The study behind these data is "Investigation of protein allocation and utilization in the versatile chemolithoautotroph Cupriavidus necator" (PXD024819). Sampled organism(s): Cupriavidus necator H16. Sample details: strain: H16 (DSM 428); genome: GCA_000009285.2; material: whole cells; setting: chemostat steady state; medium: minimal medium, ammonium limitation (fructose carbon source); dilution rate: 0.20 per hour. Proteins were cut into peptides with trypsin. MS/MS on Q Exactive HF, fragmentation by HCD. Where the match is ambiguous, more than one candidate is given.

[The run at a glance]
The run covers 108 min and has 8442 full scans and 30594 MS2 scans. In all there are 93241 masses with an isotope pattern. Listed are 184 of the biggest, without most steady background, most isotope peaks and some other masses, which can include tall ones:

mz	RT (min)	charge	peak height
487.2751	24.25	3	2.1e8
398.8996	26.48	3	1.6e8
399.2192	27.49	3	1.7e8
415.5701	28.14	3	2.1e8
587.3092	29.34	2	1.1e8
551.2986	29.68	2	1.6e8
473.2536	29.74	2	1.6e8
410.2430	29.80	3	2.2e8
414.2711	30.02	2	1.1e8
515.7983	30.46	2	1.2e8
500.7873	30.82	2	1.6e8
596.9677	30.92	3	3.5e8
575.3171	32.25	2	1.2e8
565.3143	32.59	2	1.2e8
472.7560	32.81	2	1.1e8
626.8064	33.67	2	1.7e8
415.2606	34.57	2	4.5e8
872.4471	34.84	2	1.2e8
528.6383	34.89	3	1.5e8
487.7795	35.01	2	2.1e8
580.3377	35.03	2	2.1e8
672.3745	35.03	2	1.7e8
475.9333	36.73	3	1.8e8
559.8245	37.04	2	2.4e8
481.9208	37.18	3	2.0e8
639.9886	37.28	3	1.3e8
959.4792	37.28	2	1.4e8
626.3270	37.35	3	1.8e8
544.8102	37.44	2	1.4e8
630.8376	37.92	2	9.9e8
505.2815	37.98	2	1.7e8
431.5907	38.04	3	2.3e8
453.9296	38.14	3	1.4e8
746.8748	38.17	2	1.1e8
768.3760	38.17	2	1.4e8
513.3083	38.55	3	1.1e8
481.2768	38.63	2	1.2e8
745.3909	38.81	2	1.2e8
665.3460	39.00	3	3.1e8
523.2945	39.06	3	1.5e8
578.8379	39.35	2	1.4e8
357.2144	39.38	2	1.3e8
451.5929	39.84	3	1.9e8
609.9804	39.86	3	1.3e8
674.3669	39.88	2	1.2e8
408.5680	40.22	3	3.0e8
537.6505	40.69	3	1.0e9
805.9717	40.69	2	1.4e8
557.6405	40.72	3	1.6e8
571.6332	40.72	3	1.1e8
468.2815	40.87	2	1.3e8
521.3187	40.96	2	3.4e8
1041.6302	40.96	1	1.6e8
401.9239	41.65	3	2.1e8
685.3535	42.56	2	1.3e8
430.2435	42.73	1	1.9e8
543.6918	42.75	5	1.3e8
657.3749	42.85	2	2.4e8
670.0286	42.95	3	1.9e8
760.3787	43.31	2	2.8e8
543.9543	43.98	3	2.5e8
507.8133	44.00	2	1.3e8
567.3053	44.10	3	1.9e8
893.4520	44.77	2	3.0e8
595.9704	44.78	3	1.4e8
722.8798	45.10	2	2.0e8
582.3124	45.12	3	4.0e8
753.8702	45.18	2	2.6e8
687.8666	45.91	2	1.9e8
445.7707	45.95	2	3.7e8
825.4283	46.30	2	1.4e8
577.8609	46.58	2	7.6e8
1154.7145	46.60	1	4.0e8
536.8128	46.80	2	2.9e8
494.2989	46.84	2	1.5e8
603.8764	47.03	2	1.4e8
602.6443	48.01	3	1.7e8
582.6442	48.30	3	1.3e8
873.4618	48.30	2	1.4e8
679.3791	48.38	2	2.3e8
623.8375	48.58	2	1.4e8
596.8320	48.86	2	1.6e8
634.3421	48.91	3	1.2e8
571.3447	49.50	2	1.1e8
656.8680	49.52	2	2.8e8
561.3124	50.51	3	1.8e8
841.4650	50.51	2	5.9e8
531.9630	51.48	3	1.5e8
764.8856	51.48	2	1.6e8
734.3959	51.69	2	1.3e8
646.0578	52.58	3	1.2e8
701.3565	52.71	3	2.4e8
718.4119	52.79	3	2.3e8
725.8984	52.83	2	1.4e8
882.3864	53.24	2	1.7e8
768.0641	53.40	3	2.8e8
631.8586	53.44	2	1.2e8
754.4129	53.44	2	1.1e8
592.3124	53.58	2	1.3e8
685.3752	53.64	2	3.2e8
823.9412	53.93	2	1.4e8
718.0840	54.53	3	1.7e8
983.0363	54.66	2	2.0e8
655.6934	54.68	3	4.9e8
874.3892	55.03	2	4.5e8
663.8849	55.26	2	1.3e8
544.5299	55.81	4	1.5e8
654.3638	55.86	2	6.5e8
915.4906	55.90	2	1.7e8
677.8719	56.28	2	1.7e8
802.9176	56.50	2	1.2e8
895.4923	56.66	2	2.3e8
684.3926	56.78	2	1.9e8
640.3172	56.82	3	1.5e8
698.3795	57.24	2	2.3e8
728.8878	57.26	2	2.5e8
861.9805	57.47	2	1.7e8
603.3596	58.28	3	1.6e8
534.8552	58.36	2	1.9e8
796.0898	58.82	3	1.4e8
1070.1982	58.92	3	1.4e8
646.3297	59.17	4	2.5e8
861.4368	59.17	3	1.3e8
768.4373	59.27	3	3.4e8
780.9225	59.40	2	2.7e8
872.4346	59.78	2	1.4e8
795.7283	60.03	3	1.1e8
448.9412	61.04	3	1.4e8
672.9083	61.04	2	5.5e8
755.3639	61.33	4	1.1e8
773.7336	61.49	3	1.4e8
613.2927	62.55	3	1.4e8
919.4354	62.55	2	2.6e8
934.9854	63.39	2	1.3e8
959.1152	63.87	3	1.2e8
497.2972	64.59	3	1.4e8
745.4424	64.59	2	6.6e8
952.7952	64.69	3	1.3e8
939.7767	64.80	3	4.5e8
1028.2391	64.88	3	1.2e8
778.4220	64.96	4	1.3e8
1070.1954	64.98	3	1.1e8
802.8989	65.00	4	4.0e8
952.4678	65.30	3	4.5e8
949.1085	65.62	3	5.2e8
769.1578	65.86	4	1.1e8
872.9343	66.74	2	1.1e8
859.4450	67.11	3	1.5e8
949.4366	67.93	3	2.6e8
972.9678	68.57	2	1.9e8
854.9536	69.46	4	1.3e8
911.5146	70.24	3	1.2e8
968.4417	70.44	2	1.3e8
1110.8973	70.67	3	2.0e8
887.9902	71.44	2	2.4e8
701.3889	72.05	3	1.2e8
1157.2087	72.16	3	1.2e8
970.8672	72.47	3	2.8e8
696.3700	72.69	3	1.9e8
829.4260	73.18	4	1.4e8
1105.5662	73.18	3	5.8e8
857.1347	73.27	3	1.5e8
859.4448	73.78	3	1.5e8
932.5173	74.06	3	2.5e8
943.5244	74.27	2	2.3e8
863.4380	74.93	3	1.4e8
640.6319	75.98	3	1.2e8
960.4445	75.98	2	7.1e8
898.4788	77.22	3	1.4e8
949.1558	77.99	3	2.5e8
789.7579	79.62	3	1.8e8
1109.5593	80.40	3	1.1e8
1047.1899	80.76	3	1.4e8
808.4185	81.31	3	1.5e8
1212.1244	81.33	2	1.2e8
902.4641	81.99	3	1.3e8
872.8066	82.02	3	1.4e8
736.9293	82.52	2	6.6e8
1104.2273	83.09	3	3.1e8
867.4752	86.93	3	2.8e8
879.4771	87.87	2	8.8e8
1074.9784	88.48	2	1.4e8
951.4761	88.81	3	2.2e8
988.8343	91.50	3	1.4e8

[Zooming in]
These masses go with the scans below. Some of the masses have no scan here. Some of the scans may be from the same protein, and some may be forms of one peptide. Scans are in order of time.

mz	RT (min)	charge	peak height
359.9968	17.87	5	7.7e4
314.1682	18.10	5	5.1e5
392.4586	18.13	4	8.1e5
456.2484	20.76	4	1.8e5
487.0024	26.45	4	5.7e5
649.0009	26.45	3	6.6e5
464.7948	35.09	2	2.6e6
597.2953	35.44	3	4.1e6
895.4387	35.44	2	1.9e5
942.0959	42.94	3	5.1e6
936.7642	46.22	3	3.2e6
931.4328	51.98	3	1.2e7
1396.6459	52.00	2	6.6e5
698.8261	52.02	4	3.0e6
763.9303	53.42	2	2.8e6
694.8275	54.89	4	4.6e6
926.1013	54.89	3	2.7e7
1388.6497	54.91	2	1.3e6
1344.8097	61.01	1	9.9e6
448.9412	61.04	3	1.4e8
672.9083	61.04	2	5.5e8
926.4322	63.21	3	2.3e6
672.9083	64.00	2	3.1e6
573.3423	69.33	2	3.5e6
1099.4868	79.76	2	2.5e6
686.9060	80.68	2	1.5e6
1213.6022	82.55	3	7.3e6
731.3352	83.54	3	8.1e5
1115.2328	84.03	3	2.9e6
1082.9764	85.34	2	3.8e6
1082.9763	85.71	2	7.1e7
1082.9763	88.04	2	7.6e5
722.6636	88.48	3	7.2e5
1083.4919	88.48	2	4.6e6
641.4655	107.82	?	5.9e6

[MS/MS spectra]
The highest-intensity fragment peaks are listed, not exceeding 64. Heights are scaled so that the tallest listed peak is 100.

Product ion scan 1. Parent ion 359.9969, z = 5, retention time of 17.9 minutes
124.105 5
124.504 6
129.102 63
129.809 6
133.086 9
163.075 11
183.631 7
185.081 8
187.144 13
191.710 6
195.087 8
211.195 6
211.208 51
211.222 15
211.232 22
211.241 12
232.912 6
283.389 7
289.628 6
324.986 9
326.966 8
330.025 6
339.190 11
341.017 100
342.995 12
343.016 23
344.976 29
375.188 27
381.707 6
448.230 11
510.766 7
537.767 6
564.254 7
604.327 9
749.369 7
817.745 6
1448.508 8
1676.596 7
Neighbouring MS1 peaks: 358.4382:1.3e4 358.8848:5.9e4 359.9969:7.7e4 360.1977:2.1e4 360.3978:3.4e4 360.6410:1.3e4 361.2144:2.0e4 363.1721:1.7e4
Peptide matches:
1) TKPHVNVGTIGHVDHGK (confidence 60%)
Assigned peaks: y7 (749.369), y7^2 (375.188), y10^2 (510.766), b6^2 (339.190), y1-H2O (129.102)

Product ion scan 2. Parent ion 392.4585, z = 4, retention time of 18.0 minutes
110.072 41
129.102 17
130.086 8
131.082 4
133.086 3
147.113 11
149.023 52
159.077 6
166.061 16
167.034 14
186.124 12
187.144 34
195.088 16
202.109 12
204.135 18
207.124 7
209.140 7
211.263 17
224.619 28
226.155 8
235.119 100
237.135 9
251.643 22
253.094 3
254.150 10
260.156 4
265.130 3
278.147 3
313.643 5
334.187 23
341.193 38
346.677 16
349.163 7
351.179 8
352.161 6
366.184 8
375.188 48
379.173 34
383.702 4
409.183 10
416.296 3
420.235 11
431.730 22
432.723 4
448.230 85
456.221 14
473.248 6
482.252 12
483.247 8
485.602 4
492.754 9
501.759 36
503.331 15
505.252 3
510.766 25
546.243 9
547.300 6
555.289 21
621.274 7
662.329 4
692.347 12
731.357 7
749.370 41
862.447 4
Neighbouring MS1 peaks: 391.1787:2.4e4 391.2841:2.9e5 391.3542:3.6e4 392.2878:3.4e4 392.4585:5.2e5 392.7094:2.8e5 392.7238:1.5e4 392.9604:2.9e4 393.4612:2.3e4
Peptide matches:
1) PHVNVGTIGHVDHGK (confidence 99%)
Assigned peaks: y1 (147.113), y2 (204.135), y3 (341.193), y4 (456.221), y5 (555.289), y5^2 (278.147), y6 (692.347), y6^2 (346.677), y7 (749.370), y7^2 (375.188), y8 (862.447), y8^2 (431.730), y9^2 (482.252), y10^2 (510.766), b2 (235.119), b3 (334.187), b4 (448.230), b4^2 (224.619), b5 (547.300), y1-H2O (129.102), y1-NH3 (130.086), y2-H2O (186.124), y7-H2O (731.357), y7-H2O^2 (366.184), y9-H2O^2 (473.248), y10-H2O^2 (501.759), a2 (207.124), a4 (420.235), int(GT-CO) (131.082), int(GT) (159.077), int(GH) (195.088), int(HV-CO) (209.140), int(HV) (237.135), int(DH) (253.094), int(HVN) (351.179), int(HVD) (352.161), int(GHVD) (409.183), Imm-H (110.072)

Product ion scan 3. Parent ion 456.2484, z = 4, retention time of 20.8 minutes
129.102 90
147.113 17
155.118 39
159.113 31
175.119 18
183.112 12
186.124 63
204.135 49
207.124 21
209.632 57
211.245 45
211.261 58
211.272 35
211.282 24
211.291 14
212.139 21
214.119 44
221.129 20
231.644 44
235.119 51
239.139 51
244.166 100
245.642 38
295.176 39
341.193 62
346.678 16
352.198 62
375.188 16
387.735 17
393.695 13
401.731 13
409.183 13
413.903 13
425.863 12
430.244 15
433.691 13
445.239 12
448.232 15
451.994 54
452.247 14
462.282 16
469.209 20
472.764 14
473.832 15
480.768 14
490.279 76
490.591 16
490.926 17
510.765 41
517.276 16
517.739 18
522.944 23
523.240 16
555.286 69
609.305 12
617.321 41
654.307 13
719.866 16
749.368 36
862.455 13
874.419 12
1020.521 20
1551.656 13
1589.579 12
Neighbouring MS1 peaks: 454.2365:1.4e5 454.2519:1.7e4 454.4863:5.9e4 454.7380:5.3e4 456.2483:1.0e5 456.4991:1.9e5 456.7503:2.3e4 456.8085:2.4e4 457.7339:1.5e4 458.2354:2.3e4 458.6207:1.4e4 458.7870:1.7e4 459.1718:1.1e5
Relative to scan 2, this peptide measures about 255.16 Da heavier. Shared peaks include scan 2's y2, y3, y5, y6^2, y7, y7^2, y8 and y10^2. Shifted by that mass, divided by the ion's charge: scan 2's b2 to 490.279 (b4 here), b4^2 to 352.198 (b6^2 here).
Peptide matches:
1) (+26)-TKPHVNVGTIGHVDHGK (confidence 80%)
Assigned peaks: y1 (147.113), y2 (204.135), y3 (341.193), y5 (555.286), y6^2 (346.678), y7 (749.368), y7^2 (375.188), y8 (862.455), y10 (1020.521), y10^2 (510.765), y12^2 (617.321), y14^3 (490.591), y15^3 (522.944), b4 (490.279), b4^2 (245.642), b5^2 (295.176), b6^2 (352.198), b7^2 (401.731), b8^2 (430.244), b9^2 (480.768), y1-H2O (129.102), y2-H2O (186.124), b2-NH3 (239.139), a4 (462.282), prec-NH3^4 (451.994), int(PH-CO) (207.124), int(VN) (214.119), int(PH) (235.119), int(GHVD) (409.183), int(PHVN) (448.232), prec-NH3^4 13C (452.247), y14^3 13C (490.926)

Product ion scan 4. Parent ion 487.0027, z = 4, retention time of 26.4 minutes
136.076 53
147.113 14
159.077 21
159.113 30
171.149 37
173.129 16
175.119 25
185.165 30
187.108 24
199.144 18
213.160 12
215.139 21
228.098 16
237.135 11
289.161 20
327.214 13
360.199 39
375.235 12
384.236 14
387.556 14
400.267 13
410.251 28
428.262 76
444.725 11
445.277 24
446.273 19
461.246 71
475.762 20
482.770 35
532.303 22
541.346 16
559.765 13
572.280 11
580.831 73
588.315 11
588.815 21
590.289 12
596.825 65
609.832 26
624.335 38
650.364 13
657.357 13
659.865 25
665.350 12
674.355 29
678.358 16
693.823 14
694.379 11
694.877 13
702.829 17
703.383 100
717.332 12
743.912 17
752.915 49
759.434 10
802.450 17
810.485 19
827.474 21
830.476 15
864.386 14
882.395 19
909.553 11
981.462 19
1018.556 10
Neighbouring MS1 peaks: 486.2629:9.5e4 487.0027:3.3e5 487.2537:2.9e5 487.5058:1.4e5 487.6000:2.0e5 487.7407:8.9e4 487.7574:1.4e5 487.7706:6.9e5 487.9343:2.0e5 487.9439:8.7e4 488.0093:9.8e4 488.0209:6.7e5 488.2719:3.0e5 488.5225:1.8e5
Peptide matches:
1) RGITINTAHVEYETANR (confidence 99%)
Assigned peaks: y1 (175.119), y2 (289.161), y3 (360.199), y4 (461.246), y5 (590.289), y7 (882.395), y8 (981.462), y9^2 (559.765), y12^2 (702.829), b3 (327.214), b4 (428.262), b5 (541.346), b8 (827.474), b9^2 (482.770), b10^2 (532.303), b11^2 (596.825), b12^2 (678.358), y5-H2O (572.280), y7-H2O (864.386), y12-H2O^2 (693.823), b4-H2O (410.251), b11-NH3^2 (588.315), a4 (400.267), int(IT) (215.139), int(HV) (237.135), Imm-Y (136.076)

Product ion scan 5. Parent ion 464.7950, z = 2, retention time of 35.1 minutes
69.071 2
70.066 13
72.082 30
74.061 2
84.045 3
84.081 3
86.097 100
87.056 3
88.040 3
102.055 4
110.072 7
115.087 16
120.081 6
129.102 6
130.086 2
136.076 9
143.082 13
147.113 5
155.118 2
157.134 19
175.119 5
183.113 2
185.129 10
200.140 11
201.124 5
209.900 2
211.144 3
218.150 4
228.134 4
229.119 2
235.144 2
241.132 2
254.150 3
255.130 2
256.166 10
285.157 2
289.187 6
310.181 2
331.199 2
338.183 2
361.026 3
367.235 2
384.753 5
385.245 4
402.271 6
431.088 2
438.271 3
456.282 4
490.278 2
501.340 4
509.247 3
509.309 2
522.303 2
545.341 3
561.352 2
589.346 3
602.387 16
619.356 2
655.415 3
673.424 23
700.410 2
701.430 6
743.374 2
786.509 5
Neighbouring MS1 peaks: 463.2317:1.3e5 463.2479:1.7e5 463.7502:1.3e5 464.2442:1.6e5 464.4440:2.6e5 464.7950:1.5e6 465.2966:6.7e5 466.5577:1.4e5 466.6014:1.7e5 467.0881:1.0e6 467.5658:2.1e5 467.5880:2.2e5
Peptide matches:
1) AAIATVLAAK (confidence 99%)
Assigned peaks: y1 (147.113), y2 (218.150), y3 (289.187), y4 (402.271), y5 (501.340), y6 (602.387), y7 (673.424), y8 (786.509), b2 (143.082), b3 (256.166), y1-H2O (129.102), y1-NH3 (130.086), y2-H2O (200.140), y2-NH3 (201.124), y4-NH3 (385.245), y7-H2O (655.415), y8-H2O^2 (384.753), b6-H2O (509.309), a2 (115.087), prec-NH3^2 (456.282), int(AI-CO) (157.134), int(AI) (185.129), Imm-V (72.082), Imm-T (74.061), Imm-K-NH3 (84.081), Imm-L/I (86.097)

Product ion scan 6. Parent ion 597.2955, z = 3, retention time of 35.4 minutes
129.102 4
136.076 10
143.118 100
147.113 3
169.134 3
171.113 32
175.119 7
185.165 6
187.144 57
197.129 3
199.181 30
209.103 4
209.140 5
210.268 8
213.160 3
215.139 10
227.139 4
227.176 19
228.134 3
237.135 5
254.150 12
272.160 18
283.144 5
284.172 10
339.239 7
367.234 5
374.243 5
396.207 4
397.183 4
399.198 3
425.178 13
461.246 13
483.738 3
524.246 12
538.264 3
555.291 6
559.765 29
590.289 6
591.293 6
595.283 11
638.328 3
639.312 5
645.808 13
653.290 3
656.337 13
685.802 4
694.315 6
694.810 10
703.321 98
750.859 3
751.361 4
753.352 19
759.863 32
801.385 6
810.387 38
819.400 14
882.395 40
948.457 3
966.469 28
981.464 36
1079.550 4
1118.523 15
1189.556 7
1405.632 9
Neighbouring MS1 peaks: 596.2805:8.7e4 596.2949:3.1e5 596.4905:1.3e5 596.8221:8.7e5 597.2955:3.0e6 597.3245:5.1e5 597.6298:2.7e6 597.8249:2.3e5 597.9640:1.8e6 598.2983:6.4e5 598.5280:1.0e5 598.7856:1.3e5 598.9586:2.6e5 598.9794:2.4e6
Compared with scan 4, the neutral mass is about 155.12 Da lighter. Recurring here: that scan's y1, y4, y5, y7, y8 and y9^2.
Peptide matches:
1) GITIN(deam)TAHVEYETANR (confidence 99%)
Assigned peaks: y1 (175.119), y4 (461.246), y5 (590.289), y6 (753.352), y7 (882.395), y8 (981.464), y9 (1118.523), y9^2 (559.765), y10 (1189.556), y10^2 (595.283), y11^2 (645.808), y12 (1405.632), y12^2 (703.321), y13^2 (759.863), y14^2 (810.387), b2 (171.113), b3 (272.160), b14^2 (751.361), y12-H2O^2 (694.315), y12-NH3^2 (694.810), y13-H2O^2 (750.859), y14-H2O^2 (801.385), b3-H2O (254.150), b4-H2O (367.234), b8-H2O^2 (396.207), a2 (143.118), prec-H2O^3 (591.293), int(IT-CO) (187.144), int(IT-H2O) (197.129), int(AH) (209.103), int(HV-CO) (209.140), int(IT) (215.139), int(HV) (237.135), int(N(deam)TAH) (425.178), Imm-Y (136.076)

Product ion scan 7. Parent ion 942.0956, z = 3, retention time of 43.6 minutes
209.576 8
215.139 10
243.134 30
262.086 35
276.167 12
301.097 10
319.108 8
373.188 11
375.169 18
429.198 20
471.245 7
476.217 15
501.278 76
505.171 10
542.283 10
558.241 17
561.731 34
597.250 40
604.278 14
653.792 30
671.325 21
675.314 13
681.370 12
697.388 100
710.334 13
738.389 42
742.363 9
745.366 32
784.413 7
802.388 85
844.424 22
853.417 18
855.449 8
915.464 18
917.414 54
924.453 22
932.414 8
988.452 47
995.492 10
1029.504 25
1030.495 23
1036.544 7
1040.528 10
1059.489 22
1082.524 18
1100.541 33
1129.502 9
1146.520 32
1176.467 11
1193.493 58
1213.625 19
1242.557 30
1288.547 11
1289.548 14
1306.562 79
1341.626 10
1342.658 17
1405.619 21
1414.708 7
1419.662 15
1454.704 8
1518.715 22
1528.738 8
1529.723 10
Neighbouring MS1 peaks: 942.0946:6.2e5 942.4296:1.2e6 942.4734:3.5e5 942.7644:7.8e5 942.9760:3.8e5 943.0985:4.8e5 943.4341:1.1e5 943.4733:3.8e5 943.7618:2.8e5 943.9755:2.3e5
Peptide matches:
1) NMITGAAQM(diox)DGAILVC(cam)SAADGPM(ox)PQTR (confidence 20%)
2) NM(diox)ITGAAQMDGAILVC(cam)SAADGPM(ox)PQTR (confidence 15%)
Too few site-determining ions to place the modification firmly.
Assigned peaks, taking the likeliest candidate: y2 (276.167), y4 (501.278), y6 (745.366), y6^2 (373.188), y7 (802.388), y8 (917.414), y9 (988.452), y10 (1059.489), y11 (1146.520), y13 (1405.619), b12 (1193.493), b14 (1419.662), y6-CH4SO (681.370), y7-CH4SO (738.389), y8-CH4SO (853.417), y9-CH4SO (924.453), y10-CH4SO (995.492), y11-CH4SO (1082.524), y11-NH3 (1129.502), y12-CH4SO (1242.557), y13-CH4SO (1341.626), y14-CH4SO (1454.704), b12-NH3 (1176.467), b13-NH3 (1289.548), int(IT) (215.139), int(C(cam)SA-H2O) (301.097), int(C(cam)SA) (319.108)

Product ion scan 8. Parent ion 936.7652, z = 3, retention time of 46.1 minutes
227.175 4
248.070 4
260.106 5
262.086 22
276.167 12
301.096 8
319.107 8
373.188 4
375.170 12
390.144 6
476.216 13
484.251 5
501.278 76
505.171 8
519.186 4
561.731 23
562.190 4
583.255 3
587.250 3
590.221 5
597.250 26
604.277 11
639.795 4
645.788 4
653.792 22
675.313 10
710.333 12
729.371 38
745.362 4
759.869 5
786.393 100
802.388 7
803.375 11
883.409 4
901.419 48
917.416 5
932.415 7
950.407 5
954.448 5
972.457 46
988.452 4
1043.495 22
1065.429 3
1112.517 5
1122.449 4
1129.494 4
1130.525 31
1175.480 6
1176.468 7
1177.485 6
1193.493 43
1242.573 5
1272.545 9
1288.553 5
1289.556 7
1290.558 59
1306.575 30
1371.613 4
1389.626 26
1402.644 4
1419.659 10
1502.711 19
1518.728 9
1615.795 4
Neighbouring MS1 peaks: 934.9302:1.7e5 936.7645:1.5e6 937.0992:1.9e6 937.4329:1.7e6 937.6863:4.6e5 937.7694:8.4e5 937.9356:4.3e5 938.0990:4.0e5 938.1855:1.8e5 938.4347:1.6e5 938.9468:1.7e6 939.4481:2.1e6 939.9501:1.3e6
Peptide matches:
1) NM(ox)ITGAAQM(ox)DGAILVC(cam)SAADGPMPQTR (confidence 99%)
Assigned peaks: y2 (276.167), y4 (501.278), y6 (729.371), y7 (786.393), y8 (901.419), y9 (972.457), y10 (1043.495), y11 (1130.525), y12 (1290.558), y12^2 (645.788), y13 (1389.626), y14 (1502.711), y15 (1615.795), b2 (262.086), b3 (375.170), b4 (476.216), b6 (604.277), b7 (675.313), b8 (803.375), b9 (950.407), b10 (1065.429), b11 (1122.449), b12 (1193.493), b13 (1306.575), b14 (1419.659), b15 (1518.728), y4-NH3 (484.251), y8-H2O (883.409), y9-H2O (954.448), y11-H2O (1112.517), y12-H2O (1272.545), y13-H2O (1371.613), b6-NH3 (587.250), b12-CH4SO (1129.494), b12-H2O (1175.480), b12-NH3 (1176.468), b13-CH4SO (1242.573), b13-NH3 (1289.556), b14-NH3 (1402.644), int(IL) (227.175), int(C(cam)S) (248.070), int(VC(cam)) (260.106), int(C(cam)SA-H2O) (301.096), int(C(cam)SA) (319.107), int(LVC(cam)) (373.188), int(C(cam)SAA) (390.144)

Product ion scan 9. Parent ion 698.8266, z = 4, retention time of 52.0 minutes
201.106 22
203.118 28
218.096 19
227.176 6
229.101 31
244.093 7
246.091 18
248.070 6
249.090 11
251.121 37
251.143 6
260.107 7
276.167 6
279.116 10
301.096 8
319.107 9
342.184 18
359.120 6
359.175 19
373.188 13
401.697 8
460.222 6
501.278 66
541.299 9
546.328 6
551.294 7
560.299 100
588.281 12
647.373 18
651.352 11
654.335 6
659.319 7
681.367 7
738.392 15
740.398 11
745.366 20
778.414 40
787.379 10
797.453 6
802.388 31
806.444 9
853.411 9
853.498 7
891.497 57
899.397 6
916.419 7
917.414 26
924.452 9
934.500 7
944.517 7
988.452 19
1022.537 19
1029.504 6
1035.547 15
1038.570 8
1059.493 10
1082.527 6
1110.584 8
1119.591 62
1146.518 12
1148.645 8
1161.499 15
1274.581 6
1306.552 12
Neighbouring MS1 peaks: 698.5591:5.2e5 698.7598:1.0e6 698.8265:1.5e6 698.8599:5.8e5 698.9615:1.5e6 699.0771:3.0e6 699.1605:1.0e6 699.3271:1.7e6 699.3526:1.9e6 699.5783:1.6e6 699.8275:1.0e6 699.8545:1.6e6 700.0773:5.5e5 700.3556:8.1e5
Relative to scan 8, this peptide measures about 16.00 Da lighter. Shared peaks include scan 8's y2 and y4. Moved by the same mass: that scan's b2 to 246.091, b3 to 359.175, b4 to 460.222, b6 to 588.281, b7 to 659.319.
Peptide matches:
1) NMITGAAQMDGAILVC(cam)SAADGPM(ox)PQTR (confidence 99%)
Assigned peaks: y2 (276.167), y4 (501.278), y4^2 (251.143), y6 (745.366), y6^2 (373.188), y7 (802.388), y7^2 (401.697), y8 (917.414), y9 (988.452), y10 (1059.493), y11 (1146.518), y12 (1306.552), b2 (246.091), b3 (359.175), b4 (460.222), b6 (588.281), b7 (659.319), b8 (787.379), b12 (1161.499), b13 (1274.581), y6-CH4SO (681.367), y7-CH4SO (738.392), y8-CH4SO (853.411), y8-H2O (899.397), y9-CH4SO (924.452), y11-CH4SO (1082.527), a2 (218.096), int(DGA) (244.093), int(C(cam)SA-H2O) (301.096), int(C(cam)SA) (319.107)

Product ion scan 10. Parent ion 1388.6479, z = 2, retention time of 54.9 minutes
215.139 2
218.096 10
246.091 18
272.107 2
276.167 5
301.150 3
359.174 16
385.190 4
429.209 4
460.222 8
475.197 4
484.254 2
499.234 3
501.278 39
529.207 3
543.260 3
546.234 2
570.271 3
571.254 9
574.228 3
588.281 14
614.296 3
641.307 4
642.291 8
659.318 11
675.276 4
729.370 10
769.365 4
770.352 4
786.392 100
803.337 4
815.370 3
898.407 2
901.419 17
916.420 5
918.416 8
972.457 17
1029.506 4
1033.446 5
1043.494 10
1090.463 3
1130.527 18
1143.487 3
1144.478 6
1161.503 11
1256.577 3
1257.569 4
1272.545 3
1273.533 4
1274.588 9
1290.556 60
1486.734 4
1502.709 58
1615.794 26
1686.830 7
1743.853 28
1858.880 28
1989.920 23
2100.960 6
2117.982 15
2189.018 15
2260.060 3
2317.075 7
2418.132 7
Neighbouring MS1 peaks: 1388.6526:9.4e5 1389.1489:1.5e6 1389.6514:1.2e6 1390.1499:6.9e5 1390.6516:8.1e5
Relative to scan 9, the neutral mass is about 16.00 Da lighter. Recurring here: scan 9's b3, b4, b6, b7, b12, b13, y2 and y4. Shifted by that mass: scan 9's y6 to 729.370, y7 to 786.392, y8 to 901.419, y9 to 972.457, y10 to 1043.494.
Peptide matches:
1) NMITGAAQMDGAILVC(cam)SAADGPMPQTR (confidence 99%)
Assigned peaks: y2 (276.167), y4 (501.278), y6 (729.370), y7 (786.392), y8 (901.419), y9 (972.457), y10 (1043.494), y11 (1130.527), y12 (1290.556), y14 (1502.709), y15 (1615.794), y16 (1686.830), y17 (1743.853), y18 (1858.880), y19 (1989.920), y20 (2117.982), y21 (2189.018), y22 (2260.060), y23 (2317.075), y24 (2418.132), b2 (246.091), b3 (359.174), b4 (460.222), b6 (588.281), b7 (659.318), b9 (918.416), b10 (1033.446), b11 (1090.463), b12 (1161.503), b13 (1274.588), b15 (1486.734), y4-NH3 (484.254), y12-H2O (1272.545), y12-NH3 (1273.533), y20-NH3 (2100.960), b5-H2O (499.234), b6-H2O (570.271), b6-NH3 (571.254), b7-H2O (641.307), b7-NH3 (642.291), b8-H2O (769.365), b8-NH3 (770.352), b12-H2O (1143.487), b12-NH3 (1144.478), b13-H2O (1256.577), b13-NH3 (1257.569), a2 (218.096), int(IT) (215.139), int(TGAA) (301.150)

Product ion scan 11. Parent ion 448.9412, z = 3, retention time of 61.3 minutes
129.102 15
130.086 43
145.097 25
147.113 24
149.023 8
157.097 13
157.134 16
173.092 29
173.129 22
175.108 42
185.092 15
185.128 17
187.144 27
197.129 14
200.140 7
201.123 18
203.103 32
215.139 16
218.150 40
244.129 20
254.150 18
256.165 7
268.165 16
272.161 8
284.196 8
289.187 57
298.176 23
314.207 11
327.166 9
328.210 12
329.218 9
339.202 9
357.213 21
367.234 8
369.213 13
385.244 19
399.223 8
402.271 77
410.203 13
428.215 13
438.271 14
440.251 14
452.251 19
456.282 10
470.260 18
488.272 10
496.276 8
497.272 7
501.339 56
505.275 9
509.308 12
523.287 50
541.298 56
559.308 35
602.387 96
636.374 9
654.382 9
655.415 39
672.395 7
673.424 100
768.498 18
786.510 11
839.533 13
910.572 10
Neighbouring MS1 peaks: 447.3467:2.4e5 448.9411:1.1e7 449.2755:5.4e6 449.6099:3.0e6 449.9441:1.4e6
Against scan 5, this peptide measures about 416.23 Da heavier. Shared peaks include scan 5's y1, y2, y3, y4, y5, y6, y7 and y8. Shifted by that mass: that scan's b2 to 559.308 (b6 here), b3 to 672.395 (b7 here).
Peptide matches:
1) TTLTAAIATVLAAK (confidence 99%)
Assigned peaks: y1 (147.113), y2 (218.150), y3 (289.187), y3^2 (145.097), y4 (402.271), y5 (501.339), y6 (602.387), y7 (673.424), y8 (786.510), b2 (203.103), b5 (488.272), b6 (559.308), b7 (672.395), y1-H2O (129.102), y1-NH3 (130.086), y2-H2O (200.140), y2-NH3 (201.123), y3-NH3 (272.161), y4-NH3 (385.244), y7-H2O (655.415), y7-H2O^2 (328.210), y8-H2O (768.498), y9-H2O (839.533), y10-H2O (910.572), y10-NH3^2 (456.282), b2-H2O (185.092), b3-H2O (298.176), b4-H2O (399.223), b5-H2O (470.260), b6-H2O (541.298), b7-H2O (654.382), a2 (175.108), int(AI-CO) (157.134), int(TA) (173.092), int(AI) (185.128), int(TL-CO) (187.144), int(TL-H2O) (197.129), int(TL) (215.139), int(TAA) (244.129), int(AAI) (256.165), int(VLA) (284.196), int(TVL) (314.207), int(LTAA) (357.213)

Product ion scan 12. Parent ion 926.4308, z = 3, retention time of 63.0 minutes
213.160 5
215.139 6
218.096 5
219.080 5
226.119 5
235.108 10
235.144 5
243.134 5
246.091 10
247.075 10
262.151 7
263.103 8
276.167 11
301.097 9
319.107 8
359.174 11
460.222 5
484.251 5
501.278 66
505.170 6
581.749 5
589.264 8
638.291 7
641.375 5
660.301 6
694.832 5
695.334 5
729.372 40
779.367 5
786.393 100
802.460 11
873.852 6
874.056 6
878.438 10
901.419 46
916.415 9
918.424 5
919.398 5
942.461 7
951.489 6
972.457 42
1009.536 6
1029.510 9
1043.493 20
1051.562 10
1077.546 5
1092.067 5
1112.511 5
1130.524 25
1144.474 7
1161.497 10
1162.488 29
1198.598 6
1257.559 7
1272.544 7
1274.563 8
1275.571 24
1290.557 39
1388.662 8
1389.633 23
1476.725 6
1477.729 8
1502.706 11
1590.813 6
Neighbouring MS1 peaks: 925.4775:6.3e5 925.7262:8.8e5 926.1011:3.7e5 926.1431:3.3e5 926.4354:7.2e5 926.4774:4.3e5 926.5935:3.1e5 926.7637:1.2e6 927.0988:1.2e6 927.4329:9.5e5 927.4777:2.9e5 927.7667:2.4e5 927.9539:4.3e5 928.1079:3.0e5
Peptide matches: unknown

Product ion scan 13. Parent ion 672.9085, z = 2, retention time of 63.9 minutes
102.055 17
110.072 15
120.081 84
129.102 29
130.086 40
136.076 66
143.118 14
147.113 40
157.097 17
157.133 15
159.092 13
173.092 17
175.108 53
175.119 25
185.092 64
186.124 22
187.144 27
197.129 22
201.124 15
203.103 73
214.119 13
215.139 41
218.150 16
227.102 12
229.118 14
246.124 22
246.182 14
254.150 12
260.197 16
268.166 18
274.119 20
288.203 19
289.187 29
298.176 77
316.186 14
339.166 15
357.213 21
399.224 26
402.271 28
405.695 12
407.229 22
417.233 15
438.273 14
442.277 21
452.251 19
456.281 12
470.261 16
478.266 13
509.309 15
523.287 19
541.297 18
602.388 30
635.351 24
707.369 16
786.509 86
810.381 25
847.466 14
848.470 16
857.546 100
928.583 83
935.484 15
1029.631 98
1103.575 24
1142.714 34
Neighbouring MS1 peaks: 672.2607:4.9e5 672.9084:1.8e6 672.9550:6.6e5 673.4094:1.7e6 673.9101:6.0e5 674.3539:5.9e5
Same neutral mass as scan 11, in a different charge state, but 3 min later. Recurring here: that scan's b2, y1, y2, y3, y4, y6 and y8.
Peptide matches:
1) TTLTAAIATVLAAK (confidence 99%)
Assigned peaks: y1 (147.113), y2 (218.150), y3 (289.187), y4 (402.271), y6 (602.388), y8 (786.509), y9 (857.546), y10 (928.583), y11 (1029.631), y12 (1142.714), b2 (203.103), b3 (316.186), b4 (417.233), y1-H2O (129.102), y1-NH3 (130.086), y2-NH3 (201.124), y10-NH3^2 (456.281), b2-H2O (185.092), b3-H2O (298.176), b4-H2O (399.224), b5-H2O (470.261), b6-H2O (541.297), a2 (175.108), int(TA) (173.092), int(TL-CO) (187.144), int(TL-H2O) (197.129), int(TL) (215.139), int(LTAA) (357.213)

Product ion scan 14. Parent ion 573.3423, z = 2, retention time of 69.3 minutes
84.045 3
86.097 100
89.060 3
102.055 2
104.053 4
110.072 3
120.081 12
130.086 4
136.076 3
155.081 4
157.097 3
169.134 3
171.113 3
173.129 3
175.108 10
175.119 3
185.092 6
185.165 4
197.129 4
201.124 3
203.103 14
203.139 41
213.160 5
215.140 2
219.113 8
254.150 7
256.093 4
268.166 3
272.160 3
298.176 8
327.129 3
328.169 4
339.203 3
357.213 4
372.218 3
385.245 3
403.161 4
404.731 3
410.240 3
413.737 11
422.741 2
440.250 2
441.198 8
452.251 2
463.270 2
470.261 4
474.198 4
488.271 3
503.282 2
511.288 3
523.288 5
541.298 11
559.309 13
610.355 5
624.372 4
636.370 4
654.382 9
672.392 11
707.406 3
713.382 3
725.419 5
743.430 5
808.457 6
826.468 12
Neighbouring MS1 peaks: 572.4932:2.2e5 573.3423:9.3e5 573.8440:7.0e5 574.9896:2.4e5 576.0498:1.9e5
Against scan 11, the neutral mass is about 199.13 Da lighter. Shared peaks include that scan's b2, b5, b6 and b7. Shifted by that mass: that scan's y4 to 203.139 (y2 here).
Peptide matches:
1) TTLTAAIATVLA (confidence 99%)
Assigned peaks: y2 (203.139), b2 (203.103), b5 (488.271), b6 (559.309), b7 (672.392), b8 (743.430), y4-H2O (385.245), b2-H2O (185.092), b3-H2O (298.176), b5-H2O (470.261), b6-H2O (541.298), b7-H2O (654.382), b8-H2O (725.419), b9-H2O (826.468), a2 (175.108), int(TV-CO) (173.129), int(VL-CO) (185.165), int(TL-H2O) (197.129), int(TV) (201.124), int(VL) (213.160), int(TL) (215.140), int(ATV-H2O) (254.150), int(ATV) (272.160), int(LTAA) (357.213), Imm-L/I (86.097)

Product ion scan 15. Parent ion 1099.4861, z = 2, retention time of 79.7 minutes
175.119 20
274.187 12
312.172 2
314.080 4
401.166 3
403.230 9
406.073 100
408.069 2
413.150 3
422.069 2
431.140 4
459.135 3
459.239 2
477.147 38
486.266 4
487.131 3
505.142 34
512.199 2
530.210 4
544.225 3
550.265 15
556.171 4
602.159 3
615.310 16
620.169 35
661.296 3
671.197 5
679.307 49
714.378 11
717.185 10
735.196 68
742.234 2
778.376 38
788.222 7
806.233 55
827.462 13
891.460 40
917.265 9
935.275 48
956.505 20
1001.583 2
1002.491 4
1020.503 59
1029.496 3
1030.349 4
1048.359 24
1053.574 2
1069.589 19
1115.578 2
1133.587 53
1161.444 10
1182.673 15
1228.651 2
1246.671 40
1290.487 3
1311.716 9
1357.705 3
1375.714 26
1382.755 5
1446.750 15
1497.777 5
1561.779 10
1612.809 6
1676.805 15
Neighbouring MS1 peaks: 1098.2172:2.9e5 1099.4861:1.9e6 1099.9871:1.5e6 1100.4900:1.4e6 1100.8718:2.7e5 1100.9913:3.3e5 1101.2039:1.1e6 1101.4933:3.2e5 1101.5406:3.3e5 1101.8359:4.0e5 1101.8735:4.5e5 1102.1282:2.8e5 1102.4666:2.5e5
Peptide matches:
1) C(cam)DM(ox)VDDAELLELVEM(ox)EVR (confidence 99%)
Assigned peaks: y1 (175.119), y2 (274.187), y3 (403.230), y4 (550.265), y5 (679.307), y6 (778.376), y7 (891.460), y8 (1020.503), y9 (1133.587), y10 (1246.671), y11 (1375.714), y12 (1446.750), y13 (1561.779), y14 (1676.805), y4-CH4SO (486.266), y5-CH4SO (615.310), y5-H2O (661.296), y6-CH4SO (714.378), y7-CH4SO (827.462), y8-CH4SO (956.505), y8-H2O (1002.491), y9-CH4SO (1069.589), y9-H2O (1115.578), y10-CH4SO (1182.673), y10-H2O (1228.651), y11-CH4SO (1311.716), y11-H2O (1357.705), y12-CH4SO (1382.755), y13-CH4SO (1497.777), y14-CH4SO (1612.809), int(VDDA) (401.166), int(DDAE) (431.140)

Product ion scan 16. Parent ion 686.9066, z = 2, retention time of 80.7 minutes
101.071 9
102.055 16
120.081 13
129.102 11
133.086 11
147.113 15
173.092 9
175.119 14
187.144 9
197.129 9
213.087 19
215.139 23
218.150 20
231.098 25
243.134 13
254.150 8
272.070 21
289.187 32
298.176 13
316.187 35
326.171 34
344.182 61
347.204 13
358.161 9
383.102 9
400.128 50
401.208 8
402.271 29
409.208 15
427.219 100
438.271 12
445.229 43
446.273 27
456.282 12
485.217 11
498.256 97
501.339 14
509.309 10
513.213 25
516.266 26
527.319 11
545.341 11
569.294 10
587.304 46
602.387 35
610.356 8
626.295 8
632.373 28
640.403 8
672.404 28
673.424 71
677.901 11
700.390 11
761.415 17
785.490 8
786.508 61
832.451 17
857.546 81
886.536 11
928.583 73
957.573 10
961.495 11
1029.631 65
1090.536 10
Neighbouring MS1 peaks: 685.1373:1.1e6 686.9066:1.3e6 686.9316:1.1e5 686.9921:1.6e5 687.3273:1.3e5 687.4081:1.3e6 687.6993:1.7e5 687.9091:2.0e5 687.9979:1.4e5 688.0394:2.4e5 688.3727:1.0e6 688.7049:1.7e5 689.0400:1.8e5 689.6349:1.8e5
Against scan 13, the neutral mass is about 28.00 Da heavier. Shared peaks include that scan's y2, y3, y4, y6, y8, y9, y10 and y11. Shifted by that mass: scan 13's b2 to 231.098, b3 to 344.182, b4 to 445.229.
Peptide matches:
1) (fo)-TTLTAAIATVLAAK (confidence 85%)
Assigned peaks: y1 (147.113), y2 (218.150), y3 (289.187), y4 (402.271), y5 (501.339), y6 (602.387), y7 (673.424), y8 (786.508), y9 (857.546), y10 (928.583), y11 (1029.631), b2 (231.098), b3 (344.182), b4 (445.229), b5 (516.266), b6 (587.304), b7 (700.390), y1-H2O (129.102), y10-NH3^2 (456.282), b2-H2O (213.087), b3-H2O (326.171), b4-H2O (427.219), b5-H2O (498.256), b6-H2O (569.294), a1 (102.055), a3 (316.187), prec-H2O^2 (677.901), int(TA) (173.092), int(TL-CO) (187.144), int(TL-H2O) (197.129), int(TL) (215.139)

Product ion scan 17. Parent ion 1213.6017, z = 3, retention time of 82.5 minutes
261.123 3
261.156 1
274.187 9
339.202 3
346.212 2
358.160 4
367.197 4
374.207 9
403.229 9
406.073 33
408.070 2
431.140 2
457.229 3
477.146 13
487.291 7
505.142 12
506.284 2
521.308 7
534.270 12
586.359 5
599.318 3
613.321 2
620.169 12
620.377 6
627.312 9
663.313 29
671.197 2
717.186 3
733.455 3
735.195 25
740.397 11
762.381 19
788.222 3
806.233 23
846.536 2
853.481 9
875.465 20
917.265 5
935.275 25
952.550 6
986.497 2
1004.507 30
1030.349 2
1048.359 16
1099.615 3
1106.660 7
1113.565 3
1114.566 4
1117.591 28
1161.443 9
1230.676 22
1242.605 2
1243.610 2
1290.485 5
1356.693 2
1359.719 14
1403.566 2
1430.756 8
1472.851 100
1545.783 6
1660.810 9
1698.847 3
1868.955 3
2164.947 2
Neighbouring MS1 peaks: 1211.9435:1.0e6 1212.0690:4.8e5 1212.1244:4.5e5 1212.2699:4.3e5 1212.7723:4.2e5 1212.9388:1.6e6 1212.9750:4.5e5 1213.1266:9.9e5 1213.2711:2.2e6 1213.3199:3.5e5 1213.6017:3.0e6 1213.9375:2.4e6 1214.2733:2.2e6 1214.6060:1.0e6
Peptide matches:
1) Q(deam)VGVPYIIVFLN(deam)KC(cam)DMVDDAELLELVEMEVR (confidence 75%)
2) Q(deam)VGVPYIIVFLNKC(cam)DMVDDAELLELVEMEVR at M+1 (confidence 5%)
The 1 Da shift has two readings: isotope or deamidation.
Assigned peaks, taking the likeliest candidate: y2 (274.187), y3 (403.229), y4 (534.270), y5 (663.313), y6 (762.381), y7 (875.465), y8 (1004.507), y9 (1117.591), y10 (1230.676), y11 (1359.719), y12 (1430.756), y13 (1545.783), y14 (1660.810), y8-H2O (986.497), b4-H2O (367.197), b6-H2O (627.312), b7-H2O (740.397), b8-H2O (853.481), b9-H2O (952.550), b10-H2O (1099.615), int(PY) (261.123), int(PYI) (374.207), int(DDAE) (431.140), int(PYII) (487.291), int(PYIIV) (586.359)

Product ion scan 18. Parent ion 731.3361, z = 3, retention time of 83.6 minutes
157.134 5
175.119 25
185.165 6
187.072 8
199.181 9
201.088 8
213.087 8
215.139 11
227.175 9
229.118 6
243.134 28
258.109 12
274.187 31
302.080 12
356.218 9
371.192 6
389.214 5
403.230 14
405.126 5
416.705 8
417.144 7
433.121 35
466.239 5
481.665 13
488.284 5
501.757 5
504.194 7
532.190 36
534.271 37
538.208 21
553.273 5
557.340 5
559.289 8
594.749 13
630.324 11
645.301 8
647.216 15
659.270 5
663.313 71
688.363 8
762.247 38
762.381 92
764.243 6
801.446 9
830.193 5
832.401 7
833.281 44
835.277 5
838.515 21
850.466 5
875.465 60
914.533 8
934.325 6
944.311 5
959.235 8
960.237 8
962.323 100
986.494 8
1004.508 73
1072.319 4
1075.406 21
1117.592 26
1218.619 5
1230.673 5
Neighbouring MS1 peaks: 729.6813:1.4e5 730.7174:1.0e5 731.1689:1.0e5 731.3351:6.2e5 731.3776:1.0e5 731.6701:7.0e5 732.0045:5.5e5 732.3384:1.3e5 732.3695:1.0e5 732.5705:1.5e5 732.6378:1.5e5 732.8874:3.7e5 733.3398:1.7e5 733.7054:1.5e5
Compared with scan 15, the neutral mass is about 5.97 Da lighter. Shared peaks include that scan's y1, y2 and y3.
Peptide matches:
1) (+26)-C(cam)DMVDDAELLELVEMEVR (confidence 75%)
Assigned peaks: y1 (175.119), y2 (274.187), y3 (403.230), y4 (534.271), y5 (663.313), y6 (762.381), y7 (875.465), y8 (1004.508), y9 (1117.592), y10 (1230.673), b2 (302.080), b3 (433.121), b4 (532.190), b5 (647.216), b6 (762.247), b7 (833.281), b8 (962.323), b9 (1075.406), y5-H2O (645.301), y8-H2O (986.494), b8-H2O (944.311), a3 (405.126), a4 (504.194), a8 (934.325), int(DA) (187.072), int(LL-CO) (199.181), int(AE) (201.088), int(EL-CO) (215.139), int(LL) (227.175), int(VE) (229.118), int(EL) (243.134), int(ELL) (356.218)

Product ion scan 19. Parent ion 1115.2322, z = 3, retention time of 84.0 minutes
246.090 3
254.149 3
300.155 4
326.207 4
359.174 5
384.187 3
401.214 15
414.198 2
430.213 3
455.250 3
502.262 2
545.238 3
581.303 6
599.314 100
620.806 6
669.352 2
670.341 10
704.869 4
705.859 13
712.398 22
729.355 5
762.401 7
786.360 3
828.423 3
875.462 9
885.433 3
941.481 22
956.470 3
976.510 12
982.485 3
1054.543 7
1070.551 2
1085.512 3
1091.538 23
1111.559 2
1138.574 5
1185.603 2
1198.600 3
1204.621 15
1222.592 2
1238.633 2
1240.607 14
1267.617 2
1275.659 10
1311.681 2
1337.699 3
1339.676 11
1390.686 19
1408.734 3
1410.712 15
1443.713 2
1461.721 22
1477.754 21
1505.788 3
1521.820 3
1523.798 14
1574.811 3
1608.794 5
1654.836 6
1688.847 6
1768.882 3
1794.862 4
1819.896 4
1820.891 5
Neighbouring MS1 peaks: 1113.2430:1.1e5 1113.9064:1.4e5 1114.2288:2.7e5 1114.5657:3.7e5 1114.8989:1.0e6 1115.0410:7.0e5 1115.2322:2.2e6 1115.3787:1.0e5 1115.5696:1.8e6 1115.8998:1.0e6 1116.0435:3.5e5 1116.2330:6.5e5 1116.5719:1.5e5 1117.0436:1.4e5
Peptide matches:
1) LALEGDKGELGEVAIM(ox)NLADALDNYIPTPER (confidence 60%)
Assigned peaks: y3 (401.214), y4 (502.262), y6 (712.398), y7 (875.462), b13 (1311.681), y3-NH3 (384.187), y13-NH3^2 (729.355), int(LEG) (300.155), int(NLAD) (414.198)

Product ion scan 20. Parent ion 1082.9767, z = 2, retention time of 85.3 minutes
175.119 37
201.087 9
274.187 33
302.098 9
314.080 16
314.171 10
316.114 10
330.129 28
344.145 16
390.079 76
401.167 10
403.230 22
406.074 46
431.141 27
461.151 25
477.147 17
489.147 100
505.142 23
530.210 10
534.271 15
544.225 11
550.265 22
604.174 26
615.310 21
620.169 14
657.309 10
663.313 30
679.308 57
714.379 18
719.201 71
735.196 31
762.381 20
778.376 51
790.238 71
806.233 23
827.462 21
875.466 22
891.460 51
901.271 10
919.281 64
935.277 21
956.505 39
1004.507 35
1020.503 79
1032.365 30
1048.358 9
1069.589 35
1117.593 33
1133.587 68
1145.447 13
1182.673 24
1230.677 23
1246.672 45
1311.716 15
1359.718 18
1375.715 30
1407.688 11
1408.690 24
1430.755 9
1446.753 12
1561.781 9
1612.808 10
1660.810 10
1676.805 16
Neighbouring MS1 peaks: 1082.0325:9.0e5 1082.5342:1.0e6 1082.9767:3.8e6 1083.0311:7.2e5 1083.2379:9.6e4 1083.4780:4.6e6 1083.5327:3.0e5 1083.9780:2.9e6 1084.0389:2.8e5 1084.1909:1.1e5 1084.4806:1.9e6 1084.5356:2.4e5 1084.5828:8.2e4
Relative to scan 15, this peptide measures about 33.02 Da lighter. Shared peaks include scan 15's y7, y8, y9, y10, y11, y12, y13 and y14.
Peptide matches:
1) C(pyrocam)DMVDDAELLELVEM(ox)EVR (confidence 70%)
Assigned peaks: y1 (175.119), y2 (274.187), y3 (403.230), y4 (550.265), y5 (679.308), y6 (778.376), y7 (891.460), y8 (1020.503), y9 (1133.587), y10 (1246.672), y11 (1375.715), y12 (1446.753), y13 (1561.781), y14 (1676.805), b3 (390.079), b4 (489.147), b5 (604.174), b6 (719.201), b7 (790.238), b8 (919.281), b9 (1032.365), b10 (1145.447), y5-CH4SO (615.310), y6-CH4SO (714.379), y7-CH4SO (827.462), y8-CH4SO (956.505), y9-CH4SO (1069.589), y10-CH4SO (1182.673), y11-CH4SO (1311.716), y14-CH4SO (1612.808), b8-H2O (901.271), a4 (461.151), int(AE) (201.087), int(DDA) (302.098), int(AEL) (314.171), int(DAE) (316.114), int(VDD) (330.129), int(VDDA) (401.167), int(DDAE) (431.141)

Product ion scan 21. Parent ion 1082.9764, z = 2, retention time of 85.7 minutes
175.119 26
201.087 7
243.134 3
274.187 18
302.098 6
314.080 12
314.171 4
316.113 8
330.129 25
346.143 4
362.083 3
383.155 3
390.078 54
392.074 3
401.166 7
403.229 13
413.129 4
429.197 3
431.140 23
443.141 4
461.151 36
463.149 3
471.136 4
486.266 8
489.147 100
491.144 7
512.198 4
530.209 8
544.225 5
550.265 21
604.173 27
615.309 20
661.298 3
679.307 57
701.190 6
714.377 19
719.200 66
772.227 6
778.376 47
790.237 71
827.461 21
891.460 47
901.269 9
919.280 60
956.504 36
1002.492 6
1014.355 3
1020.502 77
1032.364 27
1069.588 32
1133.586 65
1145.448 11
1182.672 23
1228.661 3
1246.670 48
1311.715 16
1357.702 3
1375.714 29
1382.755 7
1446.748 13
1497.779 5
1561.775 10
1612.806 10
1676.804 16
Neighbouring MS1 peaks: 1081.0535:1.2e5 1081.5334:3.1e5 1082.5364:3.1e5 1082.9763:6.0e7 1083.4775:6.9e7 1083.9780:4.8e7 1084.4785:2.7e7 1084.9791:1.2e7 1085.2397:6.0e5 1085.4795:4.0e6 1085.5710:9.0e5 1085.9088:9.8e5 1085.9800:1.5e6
Against scan 15, this peptide measures about 33.02 Da lighter. Recurring here: that scan's y7, y8, y9, y10, y11, y12, y13 and y14.
Peptide matches:
1) C(pyrocam)DMVDDAELLELVEM(ox)EVR (confidence 70%)
Assigned peaks: y1 (175.119), y2 (274.187), y3 (403.229), y4 (550.265), y5 (679.307), y6 (778.376), y7 (891.460), y8 (1020.502), y9 (1133.586), y10 (1246.670), y11 (1375.714), y12 (1446.748), y13 (1561.775), y14 (1676.804), b3 (390.078), b4 (489.147), b5 (604.173), b6 (719.200), b7 (790.237), b8 (919.280), b9 (1032.364), b10 (1145.448), y4-CH4SO (486.266), y5-CH4SO (615.309), y5-H2O (661.298), y6-CH4SO (714.377), y7-CH4SO (827.461), y8-CH4SO (956.504), y8-H2O (1002.492), y9-CH4SO (1069.588), y10-CH4SO (1182.672), y10-H2O (1228.661), y11-CH4SO (1311.715), y11-H2O (1357.702), y12-CH4SO (1382.755), y13-CH4SO (1497.779), y14-CH4SO (1612.806), b4-H2O (471.136), b6-H2O (701.190), b7-H2O (772.227), b8-H2O (901.269), b9-H2O (1014.355), a3 (362.083), a4 (461.151), int(AE) (201.087), int(EL) (243.134), int(DDA) (302.098), int(AEL) (314.171), int(DAE) (316.113), int(VDD) (330.129), int(DMV) (346.143), int(VDDA) (401.166), int(DAEL) (429.197), int(DDAE) (431.140)

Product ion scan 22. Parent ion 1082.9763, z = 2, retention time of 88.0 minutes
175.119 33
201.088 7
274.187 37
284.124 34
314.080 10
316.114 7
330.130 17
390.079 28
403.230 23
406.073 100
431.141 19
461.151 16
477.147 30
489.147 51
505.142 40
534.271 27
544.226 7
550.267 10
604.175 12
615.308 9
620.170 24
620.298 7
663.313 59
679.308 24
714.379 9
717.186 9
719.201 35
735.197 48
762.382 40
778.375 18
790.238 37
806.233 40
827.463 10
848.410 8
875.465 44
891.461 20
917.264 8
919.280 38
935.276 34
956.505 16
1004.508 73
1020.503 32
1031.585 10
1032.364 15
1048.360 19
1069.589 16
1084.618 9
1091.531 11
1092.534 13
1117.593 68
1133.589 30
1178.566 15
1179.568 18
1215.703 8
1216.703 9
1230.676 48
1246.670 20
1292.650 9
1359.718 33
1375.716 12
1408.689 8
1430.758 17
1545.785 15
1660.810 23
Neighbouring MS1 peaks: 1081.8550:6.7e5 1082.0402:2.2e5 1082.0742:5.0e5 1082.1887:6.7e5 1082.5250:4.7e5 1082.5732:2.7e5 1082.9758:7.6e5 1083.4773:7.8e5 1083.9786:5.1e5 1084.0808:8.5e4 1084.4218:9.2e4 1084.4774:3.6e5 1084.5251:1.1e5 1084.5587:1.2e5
Relative to scan 15, the neutral mass is about 33.02 Da lighter. Recurring here: that scan's y1, y2 and y3.
Peptide matches:
1) C(pyrocam)DM(ox)VDDAELLELVEMEVR (confidence 75%)
Assigned peaks: y1 (175.119), y2 (274.187), y3 (403.230), y4 (534.271), y5 (663.313), y6 (762.382), y7 (875.465), y8 (1004.508), y9 (1117.593), y10 (1230.676), y11 (1359.718), y12 (1430.758), y13 (1545.785), y14 (1660.810), b3 (406.073), b4 (505.142), b5 (620.170), b6 (735.197), b7 (806.233), b8 (935.276), b9 (1048.360), b6-H2O (717.186), b8-H2O (917.264), a4 (477.147), int(AE) (201.088), int(DAE) (316.114), int(VDD) (330.130), int(DDAE) (431.141)

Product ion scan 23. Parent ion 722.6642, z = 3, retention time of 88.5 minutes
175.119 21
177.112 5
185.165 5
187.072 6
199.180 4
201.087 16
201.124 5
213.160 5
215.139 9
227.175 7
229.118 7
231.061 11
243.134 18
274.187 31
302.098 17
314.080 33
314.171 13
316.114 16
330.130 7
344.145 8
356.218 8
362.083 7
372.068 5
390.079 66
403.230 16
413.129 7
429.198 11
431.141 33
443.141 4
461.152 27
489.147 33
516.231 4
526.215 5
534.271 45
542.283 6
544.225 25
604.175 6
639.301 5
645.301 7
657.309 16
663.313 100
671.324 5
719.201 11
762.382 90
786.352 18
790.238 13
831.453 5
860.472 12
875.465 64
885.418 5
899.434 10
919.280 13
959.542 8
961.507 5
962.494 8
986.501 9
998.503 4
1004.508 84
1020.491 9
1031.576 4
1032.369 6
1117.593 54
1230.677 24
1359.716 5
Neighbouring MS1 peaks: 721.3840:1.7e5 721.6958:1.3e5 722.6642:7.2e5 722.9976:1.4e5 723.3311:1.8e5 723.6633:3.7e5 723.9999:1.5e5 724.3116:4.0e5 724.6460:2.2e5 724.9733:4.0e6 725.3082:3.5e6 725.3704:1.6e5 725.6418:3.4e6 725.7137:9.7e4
Relative to scan 15, the neutral mass is about 31.99 Da lighter. Shared peaks include that scan's y1, y2 and y3.
Peptide matches:
1) C(cam)DMVDDAELLELVEMEVR (confidence 99%)
Assigned peaks: y1 (175.119), y2 (274.187), y3 (403.230), y4 (534.271), y5 (663.313), y6 (762.382), y7 (875.465), y8 (1004.508), y9 (1117.593), y10 (1230.677), y11 (1359.716), y5-H2O (645.301), y8-H2O (986.501), int(LV-CO) (185.165), int(DA) (187.072), int(LL-CO) (199.180), int(AE) (201.087), int(VE-CO) (201.124), int(LV) (213.160), int(EL-CO) (215.139), int(LL) (227.175), int(VE) (229.118), int(DD) (231.061), int(EL) (243.134), int(DDA) (302.098), int(AEL) (314.171), int(DAE) (316.114), int(VDD) (330.130), int(ELL) (356.218), int(DAEL) (429.198), int(DDAE) (431.141)

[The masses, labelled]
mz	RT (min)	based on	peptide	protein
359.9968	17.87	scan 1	TKPHVNVGTIGHVDHGK (uncertain)	tuf1, if the peptide is right
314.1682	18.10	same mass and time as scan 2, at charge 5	PHVNVGTIGHVDHGK	tuf1
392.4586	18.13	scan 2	PHVNVGTIGHVDHGK	tuf1
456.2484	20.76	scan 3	(+26)-TKPHVNVGTIGHVDHGK (uncertain)	tuf1, if the peptide is right
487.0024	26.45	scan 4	RGITINTAHVEYETANR	tuf1
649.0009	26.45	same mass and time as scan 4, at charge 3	RGITINTAHVEYETANR	tuf1
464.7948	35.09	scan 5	AAIATVLAAK	tuf1
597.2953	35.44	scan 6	GITIN(deam)TAHVEYETANR	tuf1
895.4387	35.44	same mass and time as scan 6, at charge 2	GITIN(deam)TAHVEYETANR	tuf1
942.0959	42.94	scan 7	NMITGAAQM(diox)DGAILVC(cam)SAADGPM(ox)PQTR (only a guess)	tuf1, if the peptide is right
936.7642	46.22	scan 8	NM(ox)ITGAAQM(ox)DGAILVC(cam)SAADGPMPQTR	tuf1
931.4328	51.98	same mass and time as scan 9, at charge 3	NMITGAAQMDGAILVC(cam)SAADGPM(ox)PQTR	tuf1
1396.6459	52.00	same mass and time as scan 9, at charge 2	NMITGAAQMDGAILVC(cam)SAADGPM(ox)PQTR	tuf1
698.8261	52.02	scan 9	NMITGAAQMDGAILVC(cam)SAADGPM(ox)PQTR	tuf1
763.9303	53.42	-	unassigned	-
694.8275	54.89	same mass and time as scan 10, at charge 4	NMITGAAQMDGAILVC(cam)SAADGPMPQTR	tuf1
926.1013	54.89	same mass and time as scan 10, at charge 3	NMITGAAQMDGAILVC(cam)SAADGPMPQTR	tuf1
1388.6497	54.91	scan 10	NMITGAAQMDGAILVC(cam)SAADGPMPQTR	tuf1
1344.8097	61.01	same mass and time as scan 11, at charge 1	TTLTAAIATVLAAK	tuf1
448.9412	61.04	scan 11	TTLTAAIATVLAAK	tuf1
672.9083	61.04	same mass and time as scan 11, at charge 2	TTLTAAIATVLAAK	tuf1
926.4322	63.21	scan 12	unassigned	-
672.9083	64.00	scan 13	TTLTAAIATVLAAK	tuf1
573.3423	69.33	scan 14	TTLTAAIATVLA	tuf1
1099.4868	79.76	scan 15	C(cam)DM(ox)VDDAELLELVEM(ox)EVR	tuf1
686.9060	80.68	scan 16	(fo)-TTLTAAIATVLAAK	tuf1
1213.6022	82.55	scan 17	Q(deam)VGVPYIIVFLN(deam)KC(cam)DMVDDAELLELVEMEVR (uncertain)	tuf1, if the peptide is right
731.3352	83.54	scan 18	(+26)-C(cam)DMVDDAELLELVEMEVR (uncertain)	tuf1, if the peptide is right
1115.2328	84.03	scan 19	LALEGDKGELGEVAIM(ox)NLADALDNYIPTPER (uncertain)	a variant or close relative of tuf1, if the peptide is right
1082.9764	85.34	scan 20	C(pyrocam)DMVDDAELLELVEM(ox)EVR (uncertain)	tuf1, if the peptide is right
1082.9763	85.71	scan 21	C(pyrocam)DMVDDAELLELVEM(ox)EVR (uncertain)	tuf1, if the peptide is right
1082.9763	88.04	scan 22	C(pyrocam)DM(ox)VDDAELLELVEMEVR (uncertain)	tuf1, if the peptide is right
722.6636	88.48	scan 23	C(cam)DMVDDAELLELVEMEVR	tuf1
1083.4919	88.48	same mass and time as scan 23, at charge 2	C(cam)DMVDDAELLELVEMEVR	tuf1
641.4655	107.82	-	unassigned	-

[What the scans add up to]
- Scans 2, 4, 5, 6, 8, 9, 10, 11, 13, 14, 15, 16 and 23: 8 peptides of Elongation factor Tu (tuf1, Q0K5Z9). These scans cover residues 11-39, 59-75, 91-117 and 138-155 of its 396 residues. Scans 1, 3, 7, 17, 18, 19, 20, 21 and 22 may belong here too.